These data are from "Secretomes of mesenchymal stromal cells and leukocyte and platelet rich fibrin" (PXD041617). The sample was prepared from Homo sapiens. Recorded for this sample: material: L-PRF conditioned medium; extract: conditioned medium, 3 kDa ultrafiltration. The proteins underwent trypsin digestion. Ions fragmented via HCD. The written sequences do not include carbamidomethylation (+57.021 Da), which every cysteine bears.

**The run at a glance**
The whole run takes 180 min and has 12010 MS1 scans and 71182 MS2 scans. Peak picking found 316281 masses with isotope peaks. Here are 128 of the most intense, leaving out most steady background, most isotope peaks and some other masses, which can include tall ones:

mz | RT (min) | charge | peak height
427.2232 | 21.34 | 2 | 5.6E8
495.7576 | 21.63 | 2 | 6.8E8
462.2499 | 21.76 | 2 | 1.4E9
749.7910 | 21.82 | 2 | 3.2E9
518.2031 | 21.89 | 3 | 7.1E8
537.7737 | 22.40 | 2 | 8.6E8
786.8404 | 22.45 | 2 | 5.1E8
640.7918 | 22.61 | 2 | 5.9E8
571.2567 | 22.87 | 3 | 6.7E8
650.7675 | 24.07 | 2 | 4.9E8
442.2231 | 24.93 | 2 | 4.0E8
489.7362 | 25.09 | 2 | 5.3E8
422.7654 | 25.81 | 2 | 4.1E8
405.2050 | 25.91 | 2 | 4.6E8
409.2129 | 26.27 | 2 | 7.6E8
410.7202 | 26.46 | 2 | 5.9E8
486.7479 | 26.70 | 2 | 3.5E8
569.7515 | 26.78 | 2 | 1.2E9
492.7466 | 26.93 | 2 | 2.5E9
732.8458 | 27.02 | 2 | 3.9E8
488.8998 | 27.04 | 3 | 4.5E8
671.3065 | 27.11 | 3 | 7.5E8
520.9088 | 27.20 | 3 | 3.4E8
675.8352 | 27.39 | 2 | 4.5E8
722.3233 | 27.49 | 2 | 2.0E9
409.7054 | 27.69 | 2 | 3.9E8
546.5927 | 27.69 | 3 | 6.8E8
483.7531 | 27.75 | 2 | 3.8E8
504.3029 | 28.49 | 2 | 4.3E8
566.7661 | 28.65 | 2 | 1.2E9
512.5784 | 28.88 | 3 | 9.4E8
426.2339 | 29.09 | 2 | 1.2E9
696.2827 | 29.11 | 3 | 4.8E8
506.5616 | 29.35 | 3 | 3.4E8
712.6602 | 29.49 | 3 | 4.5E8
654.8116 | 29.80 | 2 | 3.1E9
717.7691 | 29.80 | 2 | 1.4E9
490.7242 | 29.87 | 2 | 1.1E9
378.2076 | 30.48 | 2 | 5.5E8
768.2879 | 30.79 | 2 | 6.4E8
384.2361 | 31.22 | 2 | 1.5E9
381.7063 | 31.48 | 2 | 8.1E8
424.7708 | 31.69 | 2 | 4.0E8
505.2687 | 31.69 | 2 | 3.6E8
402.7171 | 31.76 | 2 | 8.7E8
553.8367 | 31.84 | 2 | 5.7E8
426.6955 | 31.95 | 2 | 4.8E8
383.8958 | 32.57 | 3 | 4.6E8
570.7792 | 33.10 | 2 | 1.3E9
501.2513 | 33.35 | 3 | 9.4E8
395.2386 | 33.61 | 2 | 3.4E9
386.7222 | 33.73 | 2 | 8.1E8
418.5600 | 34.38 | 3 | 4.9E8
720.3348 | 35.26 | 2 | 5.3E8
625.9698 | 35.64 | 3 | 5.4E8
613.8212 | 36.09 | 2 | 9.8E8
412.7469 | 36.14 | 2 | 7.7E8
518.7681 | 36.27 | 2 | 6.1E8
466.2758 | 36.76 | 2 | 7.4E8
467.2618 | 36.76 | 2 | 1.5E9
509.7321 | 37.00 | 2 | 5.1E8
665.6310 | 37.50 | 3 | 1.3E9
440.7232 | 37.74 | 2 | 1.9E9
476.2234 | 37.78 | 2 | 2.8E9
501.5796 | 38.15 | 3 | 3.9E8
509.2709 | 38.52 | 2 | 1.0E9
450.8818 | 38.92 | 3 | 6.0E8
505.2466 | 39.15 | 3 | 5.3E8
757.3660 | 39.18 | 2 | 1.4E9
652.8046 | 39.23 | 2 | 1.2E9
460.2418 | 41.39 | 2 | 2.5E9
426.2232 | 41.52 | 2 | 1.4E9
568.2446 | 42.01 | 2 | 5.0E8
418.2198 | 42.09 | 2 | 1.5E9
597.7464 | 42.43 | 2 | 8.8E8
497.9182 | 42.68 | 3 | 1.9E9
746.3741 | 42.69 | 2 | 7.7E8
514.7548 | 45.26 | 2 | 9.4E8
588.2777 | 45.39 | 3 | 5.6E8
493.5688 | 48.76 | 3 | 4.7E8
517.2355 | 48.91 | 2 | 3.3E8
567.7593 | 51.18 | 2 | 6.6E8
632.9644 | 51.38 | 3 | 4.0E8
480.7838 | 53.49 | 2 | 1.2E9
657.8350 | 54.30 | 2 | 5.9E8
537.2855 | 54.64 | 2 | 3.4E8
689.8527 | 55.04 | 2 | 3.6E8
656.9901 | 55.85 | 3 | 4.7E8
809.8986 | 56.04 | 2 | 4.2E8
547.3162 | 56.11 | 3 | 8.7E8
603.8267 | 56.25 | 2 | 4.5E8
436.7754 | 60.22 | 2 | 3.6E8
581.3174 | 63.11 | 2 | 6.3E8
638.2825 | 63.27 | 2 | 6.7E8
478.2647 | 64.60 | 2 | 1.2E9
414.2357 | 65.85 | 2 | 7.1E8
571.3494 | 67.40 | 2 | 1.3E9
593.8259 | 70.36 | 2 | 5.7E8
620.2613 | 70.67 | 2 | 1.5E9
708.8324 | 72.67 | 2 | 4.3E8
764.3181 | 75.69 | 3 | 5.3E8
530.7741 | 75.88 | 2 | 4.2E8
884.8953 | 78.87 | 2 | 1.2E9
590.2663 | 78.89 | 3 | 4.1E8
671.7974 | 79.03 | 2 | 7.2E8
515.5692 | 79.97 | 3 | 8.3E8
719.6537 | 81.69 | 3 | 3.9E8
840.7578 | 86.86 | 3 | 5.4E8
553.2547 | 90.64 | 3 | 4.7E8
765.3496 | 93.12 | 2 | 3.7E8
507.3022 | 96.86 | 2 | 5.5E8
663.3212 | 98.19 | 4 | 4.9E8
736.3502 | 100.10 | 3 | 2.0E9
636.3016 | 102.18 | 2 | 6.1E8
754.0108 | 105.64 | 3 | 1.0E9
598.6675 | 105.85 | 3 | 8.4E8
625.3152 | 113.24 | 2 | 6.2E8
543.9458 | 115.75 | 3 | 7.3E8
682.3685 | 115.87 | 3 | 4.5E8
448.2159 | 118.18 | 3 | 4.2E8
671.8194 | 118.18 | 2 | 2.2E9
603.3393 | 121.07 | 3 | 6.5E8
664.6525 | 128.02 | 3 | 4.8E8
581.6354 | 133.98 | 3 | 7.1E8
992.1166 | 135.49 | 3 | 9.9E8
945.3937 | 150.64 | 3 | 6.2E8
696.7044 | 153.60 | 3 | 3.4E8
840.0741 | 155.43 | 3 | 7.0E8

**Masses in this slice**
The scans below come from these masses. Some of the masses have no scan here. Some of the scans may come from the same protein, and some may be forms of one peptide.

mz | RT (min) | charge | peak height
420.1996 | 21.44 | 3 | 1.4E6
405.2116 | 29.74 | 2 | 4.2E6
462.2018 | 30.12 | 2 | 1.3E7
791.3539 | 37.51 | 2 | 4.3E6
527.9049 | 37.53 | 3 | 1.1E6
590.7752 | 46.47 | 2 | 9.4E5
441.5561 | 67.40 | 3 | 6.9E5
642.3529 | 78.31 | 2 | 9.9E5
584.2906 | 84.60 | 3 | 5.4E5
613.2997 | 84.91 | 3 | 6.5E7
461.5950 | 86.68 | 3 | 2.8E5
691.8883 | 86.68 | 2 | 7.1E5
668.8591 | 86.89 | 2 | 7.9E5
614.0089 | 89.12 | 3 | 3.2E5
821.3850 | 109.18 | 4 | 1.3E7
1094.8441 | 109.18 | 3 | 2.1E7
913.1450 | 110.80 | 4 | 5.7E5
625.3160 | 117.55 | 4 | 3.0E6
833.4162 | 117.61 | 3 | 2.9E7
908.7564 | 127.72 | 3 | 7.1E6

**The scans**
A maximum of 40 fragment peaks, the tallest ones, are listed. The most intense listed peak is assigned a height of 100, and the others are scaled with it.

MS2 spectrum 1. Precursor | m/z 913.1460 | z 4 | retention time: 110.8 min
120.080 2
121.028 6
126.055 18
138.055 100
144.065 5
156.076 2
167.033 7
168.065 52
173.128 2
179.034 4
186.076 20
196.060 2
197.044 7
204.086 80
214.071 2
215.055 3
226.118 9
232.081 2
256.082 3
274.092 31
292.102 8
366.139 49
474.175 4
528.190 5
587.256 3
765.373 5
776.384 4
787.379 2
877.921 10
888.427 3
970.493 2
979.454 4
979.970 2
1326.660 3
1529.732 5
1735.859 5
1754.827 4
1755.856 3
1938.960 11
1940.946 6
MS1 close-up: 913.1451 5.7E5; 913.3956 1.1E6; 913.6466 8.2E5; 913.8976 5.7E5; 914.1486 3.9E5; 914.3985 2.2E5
Peptide call: ALPQPQN[+1913.6770]VTSLLGCTH
How sure: 0.90
Labelled peaks: {"156.076": "y1", "474.175": "y4", "587.256": "y5", "787.379": "y7", "888.427": "y8", "1326.660": "y12", "776.384": "y14 2+", "138.055": "HexNAc fragment oxonium", "144.065": "HexNAc fragment oxonium", "168.065": "HexNAc-2H2O oxonium", "186.076": "HexNAc-H2O oxonium", "204.086": "HexNAc oxonium", "274.092": "NeuAc-H2O oxonium", "292.102": "NeuAc oxonium", "366.139": "HexHexNAc oxonium", "528.190": "Hex2HexNAc oxonium", "1735.859": "Y0", "1938.960": "Y1", "226.118": "internal PQ"}

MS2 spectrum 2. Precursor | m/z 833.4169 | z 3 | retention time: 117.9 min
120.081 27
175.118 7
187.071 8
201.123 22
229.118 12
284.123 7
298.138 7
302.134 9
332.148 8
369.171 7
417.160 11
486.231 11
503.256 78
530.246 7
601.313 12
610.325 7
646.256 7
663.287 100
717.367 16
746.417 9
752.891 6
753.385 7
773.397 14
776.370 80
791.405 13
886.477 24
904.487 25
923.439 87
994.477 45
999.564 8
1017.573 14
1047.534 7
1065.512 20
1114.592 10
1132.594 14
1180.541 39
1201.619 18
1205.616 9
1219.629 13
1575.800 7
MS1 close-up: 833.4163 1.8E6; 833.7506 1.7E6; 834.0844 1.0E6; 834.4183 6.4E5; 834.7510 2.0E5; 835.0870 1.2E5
Peptide call: EVGTPHGIILDSVDAAFICPGSSR
How sure: 0.99
Labelled peaks: {"175.118": "y1", "503.256": "y5", "663.287": "y6", "332.148": "y6 2+", "776.370": "y7", "923.439": "y8", "994.477": "y9", "1065.512": "y10", "1180.541": "y11", "229.118": "b2", "791.405": "b8", "904.487": "b9", "1017.573": "b10", "1132.594": "b11", "1219.629": "b12", "610.325": "b12 2+", "717.367": "b14 2+", "752.891": "b15 2+", "1575.800": "b16", "486.231": "y5-NH3", "646.256": "y6-NH3", "773.397": "b8-H2O", "886.477": "b9-H2O", "999.564": "b10-H2O", "1114.592": "b11-H2O", "1201.619": "b12-H2O", "601.313": "b12-H2O 2+", "201.123": "a2", "187.071": "internal DA", "284.123": "internal DSV-H2O", "302.134": "internal DSV", "417.160": "internal DSVD", "120.081": "imm(F)"}

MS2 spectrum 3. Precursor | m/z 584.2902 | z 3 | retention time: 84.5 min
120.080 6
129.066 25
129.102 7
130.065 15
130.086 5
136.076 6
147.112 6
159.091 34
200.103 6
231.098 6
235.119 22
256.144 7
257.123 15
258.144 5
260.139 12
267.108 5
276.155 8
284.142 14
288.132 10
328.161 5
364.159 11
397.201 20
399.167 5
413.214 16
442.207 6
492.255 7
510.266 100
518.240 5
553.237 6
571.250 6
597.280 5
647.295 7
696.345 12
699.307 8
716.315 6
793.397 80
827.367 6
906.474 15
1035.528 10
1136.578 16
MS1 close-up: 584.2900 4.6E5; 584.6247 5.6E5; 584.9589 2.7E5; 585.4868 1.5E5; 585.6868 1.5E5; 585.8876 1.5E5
Peptide call: GAQATWTELPWPHEK
How sure: 0.99
Labelled peaks: {"147.112": "y1", "276.155": "y2", "413.214": "y3", "510.266": "y4", "696.345": "y5", "793.397": "y6", "397.201": "y6 2+", "906.474": "y7", "1035.528": "y8", "1136.578": "y9", "129.066": "b2", "257.123": "b3", "328.161": "b4", "129.102": "y1-H2O", "130.086": "y1-NH3", "258.144": "y2-H2O", "492.255": "y4-H2O", "597.280": "b6-H2O", "699.307": "b7-NH3", "827.367": "b8-H2O", "200.103": "internal AQ", "231.098": "internal TE", "235.119": "internal PH", "260.139": "internal TW-CO", "267.108": "internal HE", "288.132": "internal TW", "364.159": "internal PHE", "647.295": "internal PWPHE", "159.091": "imm(W)"}

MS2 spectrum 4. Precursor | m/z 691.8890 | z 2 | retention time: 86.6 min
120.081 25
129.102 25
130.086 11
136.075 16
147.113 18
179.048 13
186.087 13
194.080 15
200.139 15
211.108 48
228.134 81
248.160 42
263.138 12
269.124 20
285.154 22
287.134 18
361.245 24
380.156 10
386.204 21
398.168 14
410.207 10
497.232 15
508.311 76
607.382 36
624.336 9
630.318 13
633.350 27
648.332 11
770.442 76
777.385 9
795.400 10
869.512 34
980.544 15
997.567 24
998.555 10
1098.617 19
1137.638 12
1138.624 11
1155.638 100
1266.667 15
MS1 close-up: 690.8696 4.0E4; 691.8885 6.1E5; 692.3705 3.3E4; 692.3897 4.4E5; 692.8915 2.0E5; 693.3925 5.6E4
Peptide call: VQGTQVYVFLTK
How sure: 0.99
Labelled peaks: {"147.113": "y1", "248.160": "y2", "361.245": "y3", "508.311": "y4", "607.382": "y5", "770.442": "y6", "869.512": "y7", "997.567": "y8", "1098.617": "y9", "1155.638": "y10", "228.134": "b2", "285.154": "b3", "386.204": "b4", "129.102": "y1-H2O", "130.086": "y1-NH3", "980.544": "y8-NH3", "1137.638": "y10-H2O", "1266.667": "y11-NH3", "633.350": "y11-H2O 2+", "211.108": "b2-NH3", "497.232": "b5-NH3", "200.139": "a2", "186.087": "internal QG", "263.138": "internal VY", "269.124": "internal QGT-H2O", "287.134": "internal QGT", "410.207": "internal YVF", "120.081": "imm(F)", "136.075": "imm(Y)"}

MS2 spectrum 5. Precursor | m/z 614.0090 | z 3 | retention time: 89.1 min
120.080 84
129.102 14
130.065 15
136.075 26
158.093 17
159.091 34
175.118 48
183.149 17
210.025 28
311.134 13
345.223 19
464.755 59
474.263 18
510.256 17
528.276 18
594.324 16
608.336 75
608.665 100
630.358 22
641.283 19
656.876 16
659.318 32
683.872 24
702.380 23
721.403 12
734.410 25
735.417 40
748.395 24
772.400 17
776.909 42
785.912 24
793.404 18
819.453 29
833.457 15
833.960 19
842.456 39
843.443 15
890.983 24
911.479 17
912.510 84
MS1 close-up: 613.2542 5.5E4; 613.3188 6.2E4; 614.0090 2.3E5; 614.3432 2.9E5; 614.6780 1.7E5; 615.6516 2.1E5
Peptide call: RLEEMLRPLVEEGLR
How sure: 0.99
Labelled peaks: {"175.118": "y1", "345.223": "y3", "474.263": "y4", "702.380": "y6", "912.510": "y8", "656.876": "y11 2+", "721.403": "y12 2+", "785.912": "y13 2+", "842.456": "y14 2+", "528.276": "b4", "659.318": "b5", "772.400": "b6", "464.755": "b7 2+", "683.872": "b11 2+", "748.395": "b12 2+", "776.909": "b13 2+", "833.457": "b14 2+", "158.093": "y1-NH3", "911.479": "b7-NH3", "608.336": "parent-NH3 3+", "608.665": "parent-NH3 3+ isotope", "833.960": "b14 2+ isotope"}

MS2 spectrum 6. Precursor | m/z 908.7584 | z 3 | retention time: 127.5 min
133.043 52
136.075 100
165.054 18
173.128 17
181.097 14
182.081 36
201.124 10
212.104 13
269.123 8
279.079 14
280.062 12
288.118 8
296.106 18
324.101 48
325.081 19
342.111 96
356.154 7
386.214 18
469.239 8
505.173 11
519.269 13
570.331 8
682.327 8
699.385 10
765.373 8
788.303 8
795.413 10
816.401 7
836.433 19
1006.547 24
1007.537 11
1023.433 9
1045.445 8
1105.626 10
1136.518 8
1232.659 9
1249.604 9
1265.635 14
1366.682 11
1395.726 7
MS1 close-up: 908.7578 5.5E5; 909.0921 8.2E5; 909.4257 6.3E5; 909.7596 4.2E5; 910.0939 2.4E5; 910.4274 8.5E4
Peptide call: SLGPNSCSANGPGLYLIHGPNLYCY
How sure: 0.90
Labelled peaks: {"182.081": "y1", "342.111": "y2", "505.173": "y3", "1023.433": "y8", "1136.518": "y9", "1249.604": "y10", "201.124": "b2", "469.239": "b5", "1045.445": "b11", "324.101": "y2-H2O", "173.128": "a2", "212.104": "internal PN", "269.123": "internal GPN", "356.154": "internal GPNS", "133.043": "imm(C(cam))", "136.075": "imm(Y)"}

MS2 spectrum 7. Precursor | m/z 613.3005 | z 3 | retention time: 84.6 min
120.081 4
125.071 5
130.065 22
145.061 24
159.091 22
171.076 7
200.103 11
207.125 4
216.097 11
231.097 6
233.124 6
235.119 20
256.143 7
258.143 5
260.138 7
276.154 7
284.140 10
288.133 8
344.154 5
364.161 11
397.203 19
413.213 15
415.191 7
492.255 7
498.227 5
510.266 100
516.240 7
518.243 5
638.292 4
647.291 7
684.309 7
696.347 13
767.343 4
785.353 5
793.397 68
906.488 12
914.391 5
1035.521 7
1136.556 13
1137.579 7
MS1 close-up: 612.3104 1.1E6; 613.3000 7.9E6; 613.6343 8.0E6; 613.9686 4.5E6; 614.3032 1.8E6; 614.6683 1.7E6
Relative to scan 3, this peptide measures about 87.03 Da heavier. Recurring here: that scan's y2, y3, y4, y5, y6, y6 2+, y7 and y8. Shifted by that mass: scan 3's b2 to 216.097 (b3 here), b3 to 344.154 (b4 here), b4 to 415.191 (b5 here).
Peptide call: SGAQATWTELPWPHEK
How sure: 0.99
Labelled peaks: {"276.154": "y2", "413.213": "y3", "510.266": "y4", "696.347": "y5", "793.397": "y6", "397.203": "y6 2+", "906.488": "y7", "1035.521": "y8", "145.061": "b2", "216.097": "b3", "344.154": "b4", "415.191": "b5", "516.240": "b6", "258.143": "y2-H2O", "492.255": "y4-H2O", "498.227": "b6-H2O", "684.309": "b7-H2O", "785.353": "b8-H2O", "914.391": "b9-H2O", "200.103": "internal AQ", "207.125": "internal PH-CO", "231.097": "internal TE", "235.119": "internal PH", "256.143": "internal PW-CO", "260.138": "internal TW-CO", "284.140": "internal PW", "288.133": "internal TW", "364.161": "internal PHE", "647.291": "internal PWPHE", "159.091": "imm(W)"}

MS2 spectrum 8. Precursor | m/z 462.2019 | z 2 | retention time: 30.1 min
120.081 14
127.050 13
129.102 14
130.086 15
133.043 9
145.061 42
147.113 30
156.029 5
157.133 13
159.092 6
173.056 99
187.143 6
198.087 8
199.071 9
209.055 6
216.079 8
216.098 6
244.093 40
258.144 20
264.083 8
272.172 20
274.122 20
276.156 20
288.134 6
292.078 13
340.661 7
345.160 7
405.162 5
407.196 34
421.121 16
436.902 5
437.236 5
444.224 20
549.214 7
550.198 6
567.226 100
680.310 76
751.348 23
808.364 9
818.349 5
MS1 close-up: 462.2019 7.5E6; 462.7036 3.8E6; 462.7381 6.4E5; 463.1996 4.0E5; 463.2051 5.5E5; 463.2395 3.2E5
Peptide call: DGALCMEK
How sure: 0.99
Labelled peaks: {"147.113": "y1", "276.156": "y2", "407.196": "y3", "567.226": "y4", "680.310": "y5", "340.661": "y5 2+", "751.348": "y6", "808.364": "y7", "173.056": "b2", "244.093": "b3", "129.102": "y1-H2O", "130.086": "y1-NH3", "258.144": "y2-H2O", "549.214": "y4-H2O", "550.198": "y4-NH3", "145.061": "a2", "216.098": "a3", "264.083": "internal CM-CO", "274.122": "internal LC", "292.078": "internal CM", "345.160": "internal ALC", "405.162": "internal LCM", "421.121": "internal CME", "133.043": "imm(C(cam))"}

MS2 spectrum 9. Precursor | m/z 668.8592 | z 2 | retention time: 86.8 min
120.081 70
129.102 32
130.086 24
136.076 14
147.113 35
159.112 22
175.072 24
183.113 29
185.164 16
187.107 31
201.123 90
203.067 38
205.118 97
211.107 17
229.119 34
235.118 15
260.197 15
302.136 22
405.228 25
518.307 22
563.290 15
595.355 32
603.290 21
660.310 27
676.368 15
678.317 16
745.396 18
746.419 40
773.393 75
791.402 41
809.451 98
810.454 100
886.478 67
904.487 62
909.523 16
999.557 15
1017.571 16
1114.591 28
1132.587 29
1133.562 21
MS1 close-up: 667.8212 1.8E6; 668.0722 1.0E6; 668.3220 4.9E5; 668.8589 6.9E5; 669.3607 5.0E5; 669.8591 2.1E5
Compared with scan 2, this peptide measures about 1161.53 Da lighter. Recurring here: scan 2's b2, b8, b9, b10 and b11.
Peptide call: EVGTPHGIILDSV
How sure: 0.99
Labelled peaks: {"205.118": "y2", "229.119": "b2", "678.317": "b7", "791.402": "b8", "904.487": "b9", "1017.571": "b10", "1132.587": "b11", "187.107": "y2-H2O", "302.136": "y3-H2O", "211.107": "b2-H2O", "603.290": "b6-H2O", "660.310": "b7-H2O", "773.393": "b8-H2O", "886.478": "b9-H2O", "999.557": "b10-H2O", "1114.591": "b11-H2O", "201.123": "a2", "175.072": "internal DS-CO", "203.067": "internal DS", "235.118": "internal PH", "518.307": "internal PHGII"}

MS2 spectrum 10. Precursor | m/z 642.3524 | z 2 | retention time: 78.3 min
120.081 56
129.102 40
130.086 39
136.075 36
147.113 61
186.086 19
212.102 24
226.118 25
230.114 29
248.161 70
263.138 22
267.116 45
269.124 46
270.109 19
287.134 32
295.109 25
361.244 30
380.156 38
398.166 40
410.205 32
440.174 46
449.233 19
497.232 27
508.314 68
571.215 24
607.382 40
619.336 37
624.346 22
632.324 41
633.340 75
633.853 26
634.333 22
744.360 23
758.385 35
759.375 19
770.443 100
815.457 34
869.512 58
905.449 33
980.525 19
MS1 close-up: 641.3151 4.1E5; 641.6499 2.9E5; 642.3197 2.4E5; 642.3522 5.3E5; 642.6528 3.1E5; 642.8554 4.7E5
Against scan 4, the neutral mass is about 99.07 Da lighter. Shared peaks include scan 4's y1, y2, y3, y4, y5, y6 and y7. Moved by the same mass: that scan's b3 to 186.086 (b2 here), b4 to 287.134 (b3 here).
Peptide call: QGTQVYVFLTK
How sure: 0.99
Labelled peaks: {"147.113": "y1", "248.161": "y2", "361.244": "y3", "508.314": "y4", "607.382": "y5", "770.443": "y6", "869.512": "y7", "186.086": "b2", "287.134": "b3", "129.102": "y1-H2O", "130.086": "y1-NH3", "269.124": "b3-H2O", "270.109": "b3-NH3", "398.166": "b4-NH3", "497.232": "b5-NH3", "758.385": "b7-H2O", "759.375": "b7-NH3", "905.449": "b8-H2O", "633.340": "parent-H2O 2+", "212.102": "internal TQ-H2O", "230.114": "internal TQ", "263.138": "internal VY", "410.205": "internal YVF", "120.081": "imm(F)", "136.075": "imm(Y)"}

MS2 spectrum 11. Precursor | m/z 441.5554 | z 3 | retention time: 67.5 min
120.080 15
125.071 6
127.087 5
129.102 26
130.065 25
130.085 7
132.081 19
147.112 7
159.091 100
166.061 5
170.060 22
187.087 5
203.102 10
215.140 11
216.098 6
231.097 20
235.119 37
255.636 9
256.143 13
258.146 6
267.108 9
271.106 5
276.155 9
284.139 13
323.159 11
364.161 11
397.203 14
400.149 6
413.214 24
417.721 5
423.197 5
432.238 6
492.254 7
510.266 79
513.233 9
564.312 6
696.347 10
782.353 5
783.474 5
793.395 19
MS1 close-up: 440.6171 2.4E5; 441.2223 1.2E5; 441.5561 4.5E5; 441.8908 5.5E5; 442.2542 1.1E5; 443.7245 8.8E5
Against scan 3, this peptide measures about 428.20 Da lighter. Recurring here: that scan's y1, y2, y3, y4, y5, y6 and y6 2+.
Peptide call: WTELPWPHEK
How sure: 0.99
Labelled peaks: {"147.112": "y1", "276.155": "y2", "413.214": "y3", "510.266": "y4", "255.636": "y4 2+", "696.347": "y5", "793.395": "y6", "397.203": "y6 2+", "129.102": "y1-H2O", "130.085": "y1-NH3", "258.146": "y2-H2O", "492.254": "y4-H2O", "203.102": "internal TE-CO", "231.097": "internal TE", "235.119": "internal PH", "256.143": "internal PW-CO", "267.108": "internal HE", "284.139": "internal PW", "364.161": "internal PHE", "159.091": "imm(W)"}

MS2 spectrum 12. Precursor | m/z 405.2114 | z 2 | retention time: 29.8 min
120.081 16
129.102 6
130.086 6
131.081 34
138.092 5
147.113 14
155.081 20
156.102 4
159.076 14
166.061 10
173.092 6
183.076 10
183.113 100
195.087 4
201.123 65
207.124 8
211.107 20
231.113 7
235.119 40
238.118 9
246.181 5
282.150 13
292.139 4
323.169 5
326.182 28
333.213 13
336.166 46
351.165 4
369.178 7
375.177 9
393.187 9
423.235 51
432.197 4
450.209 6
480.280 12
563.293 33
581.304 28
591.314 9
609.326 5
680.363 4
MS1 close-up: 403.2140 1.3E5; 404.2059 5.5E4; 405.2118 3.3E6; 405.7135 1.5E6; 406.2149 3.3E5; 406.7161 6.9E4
Peptide call: EVGTPHGI
How sure: 0.98
Labelled peaks: {"326.182": "y3", "423.235": "y4", "581.304": "y6", "680.363": "y7", "563.293": "y6-H2O", "282.150": "y6-H2O 2+", "211.107": "b2-H2O", "369.178": "b4-H2O", "201.123": "a2", "292.139": "internal PHG", "336.166": "internal TPH", "393.187": "internal GTPH"}

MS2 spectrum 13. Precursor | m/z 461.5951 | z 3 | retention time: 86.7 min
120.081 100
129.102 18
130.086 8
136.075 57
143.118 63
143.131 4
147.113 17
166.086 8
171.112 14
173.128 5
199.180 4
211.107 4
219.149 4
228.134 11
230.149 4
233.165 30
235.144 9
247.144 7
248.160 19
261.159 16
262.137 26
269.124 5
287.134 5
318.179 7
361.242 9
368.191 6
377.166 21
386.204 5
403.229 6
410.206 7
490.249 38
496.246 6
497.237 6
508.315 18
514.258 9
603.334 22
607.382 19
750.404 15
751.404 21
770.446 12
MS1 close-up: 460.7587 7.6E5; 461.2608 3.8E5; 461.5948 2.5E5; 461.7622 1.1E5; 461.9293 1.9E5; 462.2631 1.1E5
The same neutral mass as scan 4, at another charge and at about the same time. Recurring here: that scan's b2, b4, y1, y2, y3, y4, y5 and y6.
Peptide call: VQGTQVYVFLTK
How sure: 0.99
Labelled peaks: {"147.113": "y1", "248.160": "y2", "361.242": "y3", "508.315": "y4", "607.382": "y5", "770.446": "y6", "228.134": "b2", "386.204": "b4", "514.258": "b5", "129.102": "y1-H2O", "130.086": "y1-NH3", "230.149": "y2-H2O", "211.107": "b2-NH3", "368.191": "b4-H2O", "496.246": "b5-H2O", "497.237": "b5-NH3", "219.149": "internal VF-CO", "233.165": "internal FL-CO", "247.144": "internal VF", "261.159": "internal FL", "269.124": "internal QGT-H2O", "287.134": "internal QGT", "410.206": "internal YVF", "120.081": "imm(F)", "136.075": "imm(Y)"}

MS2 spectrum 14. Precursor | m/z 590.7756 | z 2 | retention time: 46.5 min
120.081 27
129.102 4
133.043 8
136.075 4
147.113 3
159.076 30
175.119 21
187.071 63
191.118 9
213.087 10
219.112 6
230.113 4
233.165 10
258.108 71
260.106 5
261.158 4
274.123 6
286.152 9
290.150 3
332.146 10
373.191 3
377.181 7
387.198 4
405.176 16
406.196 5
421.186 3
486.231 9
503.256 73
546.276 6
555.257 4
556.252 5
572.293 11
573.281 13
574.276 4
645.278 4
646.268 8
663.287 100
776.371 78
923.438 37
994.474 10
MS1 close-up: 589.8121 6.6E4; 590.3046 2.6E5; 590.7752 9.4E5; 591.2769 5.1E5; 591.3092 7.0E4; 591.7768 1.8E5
Compared with scan 2, the neutral mass is about 1317.69 Da lighter. Shared peaks include that scan's y1, y5, y6, y6 2+, y7, y8 and y9. Shifted by that mass: that scan's b16 to 258.108 (b3 here).
Peptide call: DAAFICPGSSR
How sure: 0.99
Labelled peaks: {"175.119": "y1", "503.256": "y5", "663.287": "y6", "332.146": "y6 2+", "776.371": "y7", "923.438": "y8", "994.474": "y9", "187.071": "b2", "258.108": "b3", "405.176": "b4", "486.231": "y5-NH3", "645.278": "y6-H2O", "159.076": "a2", "230.113": "a3", "377.181": "a4", "191.118": "internal AF-CO", "219.112": "internal AF", "233.165": "internal FI-CO", "261.158": "internal FI", "274.123": "internal IC", "290.150": "internal AAF", "120.081": "imm(F)", "133.043": "imm(C(cam))"}

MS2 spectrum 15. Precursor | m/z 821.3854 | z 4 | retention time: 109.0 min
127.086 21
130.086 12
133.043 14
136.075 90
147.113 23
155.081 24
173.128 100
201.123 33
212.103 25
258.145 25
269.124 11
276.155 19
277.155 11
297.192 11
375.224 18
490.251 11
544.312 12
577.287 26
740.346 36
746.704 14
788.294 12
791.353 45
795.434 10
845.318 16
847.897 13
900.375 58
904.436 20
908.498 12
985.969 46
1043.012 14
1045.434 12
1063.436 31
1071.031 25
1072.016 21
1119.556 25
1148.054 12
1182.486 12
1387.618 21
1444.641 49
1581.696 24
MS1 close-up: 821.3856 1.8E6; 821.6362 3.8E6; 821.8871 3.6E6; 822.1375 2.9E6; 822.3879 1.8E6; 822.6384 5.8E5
Against scan 6, the neutral mass is about 558.26 Da heavier. Shared peaks include that scan's b2 and b11. Moved by the same mass: that scan's y1 to 740.346 (y6 here), y2 to 900.375 (y7 here), y3 to 1063.436 (y8 here), y8 to 1581.696 (y13 here).
Peptide call: SLGPNSCSANGPGLYLIHGPNLYCYSDVEK
How sure: 0.99
Labelled peaks: {"147.113": "y1", "276.155": "y2", "375.224": "y3", "490.251": "y4", "577.287": "y5", "740.346": "y6", "900.375": "y7", "1063.436": "y8", "1387.618": "y11", "1444.641": "y12", "1581.696": "y13", "791.353": "y13 2+", "847.897": "y14 2+", "904.436": "y15 2+", "985.969": "y16 2+", "1071.031": "y18 2+", "1119.556": "y19 2+", "746.704": "y19 3+", "1148.054": "y20 2+", "201.123": "b2", "258.145": "b3", "1045.434": "b11", "130.086": "y1-NH3", "1182.486": "b13-NH3", "173.128": "a2", "127.086": "internal GP-CO", "155.081": "internal GP", "212.103": "internal PN", "269.124": "internal GPN", "277.155": "internal LY", "544.312": "internal PGLYL", "133.043": "imm(C(cam))", "136.075": "imm(Y)"}

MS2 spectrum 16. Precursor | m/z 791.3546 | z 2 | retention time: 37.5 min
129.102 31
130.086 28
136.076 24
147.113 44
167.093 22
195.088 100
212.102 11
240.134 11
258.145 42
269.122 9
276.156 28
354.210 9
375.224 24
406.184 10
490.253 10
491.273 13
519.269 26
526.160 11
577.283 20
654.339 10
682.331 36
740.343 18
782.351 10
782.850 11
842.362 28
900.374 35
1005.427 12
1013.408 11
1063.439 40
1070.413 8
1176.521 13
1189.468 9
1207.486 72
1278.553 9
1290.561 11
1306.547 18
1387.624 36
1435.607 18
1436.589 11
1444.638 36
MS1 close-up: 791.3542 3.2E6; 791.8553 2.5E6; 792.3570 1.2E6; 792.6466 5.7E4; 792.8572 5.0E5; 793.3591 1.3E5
Relative to scan 15, this peptide measures about 1700.82 Da lighter. Recurring here: that scan's y3, y4, y5, y6, y7, y8, y11 and y12.
Peptide call: HGPNLYCYSDVEK
How sure: 0.99
Labelled peaks: {"147.113": "y1", "276.156": "y2", "375.224": "y3", "490.253": "y4", "577.283": "y5", "740.343": "y6", "900.374": "y7", "1063.439": "y8", "1176.521": "y9", "1290.561": "y10", "1387.624": "y11", "1444.638": "y12", "195.088": "b2", "406.184": "b4", "519.269": "b5", "682.331": "b6", "842.362": "b7", "1005.427": "b8", "1207.486": "b10", "1306.547": "b11", "1435.607": "b12", "129.102": "y1-H2O", "130.086": "y1-NH3", "258.145": "y2-H2O", "1189.468": "b10-H2O", "167.093": "a2", "491.273": "a5", "654.339": "a6", "1278.553": "a11", "782.351": "parent-H2O 2+", "782.850": "parent-NH3 2+", "212.102": "internal PN", "526.160": "internal CYSD", "136.076": "imm(Y)"}

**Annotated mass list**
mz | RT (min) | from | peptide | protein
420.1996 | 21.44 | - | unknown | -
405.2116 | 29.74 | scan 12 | EVGTPHGI | HPX
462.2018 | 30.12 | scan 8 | DGALCMEK | HPX
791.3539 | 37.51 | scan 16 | HGPNLYCYSDVEK | HPX
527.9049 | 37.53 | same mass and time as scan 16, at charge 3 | HGPNLYCYSDVEK | HPX
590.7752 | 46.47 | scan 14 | DAAFICPGSSR | HPX
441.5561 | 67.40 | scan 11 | WTELPWPHEK | HPX
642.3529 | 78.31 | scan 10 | QGTQVYVFLTK | HPX
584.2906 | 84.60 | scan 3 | GAQATWTELPWPHEK | HPX
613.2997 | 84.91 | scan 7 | SGAQATWTELPWPHEK | HPX
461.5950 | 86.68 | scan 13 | VQGTQVYVFLTK | HPX
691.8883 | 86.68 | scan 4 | VQGTQVYVFLTK | HPX
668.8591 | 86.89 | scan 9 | EVGTPHGIILDSV | HPX
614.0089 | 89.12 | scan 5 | RLEEMLRPLVEEGLR | ALAD
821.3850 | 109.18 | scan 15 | SLGPNSCSANGPGLYLIHGPNLYCYSDVEK | HPX
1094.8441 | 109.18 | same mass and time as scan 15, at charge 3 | SLGPNSCSANGPGLYLIHGPNLYCYSDVEK | HPX
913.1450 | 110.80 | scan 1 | ALPQPQN[+1913.6770]VTSLLGCTH | HPX
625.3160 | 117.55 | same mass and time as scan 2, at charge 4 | EVGTPHGIILDSVDAAFICPGSSR | HPX
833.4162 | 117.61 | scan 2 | EVGTPHGIILDSVDAAFICPGSSR | HPX
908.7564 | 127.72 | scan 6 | SLGPNSCSANGPGLYLIHGPNLYCY | HPX

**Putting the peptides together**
- Scans 1, 2, 3, 4, 6, 7, 8, 9, 10, 11, 12, 13, 14, 15 and 16: 14 peptides of Hemopexin (HPX, P02790). These scans cover residues 321-332, 348-371, 387-402, 404-441 and 447-462 of its 462 residues.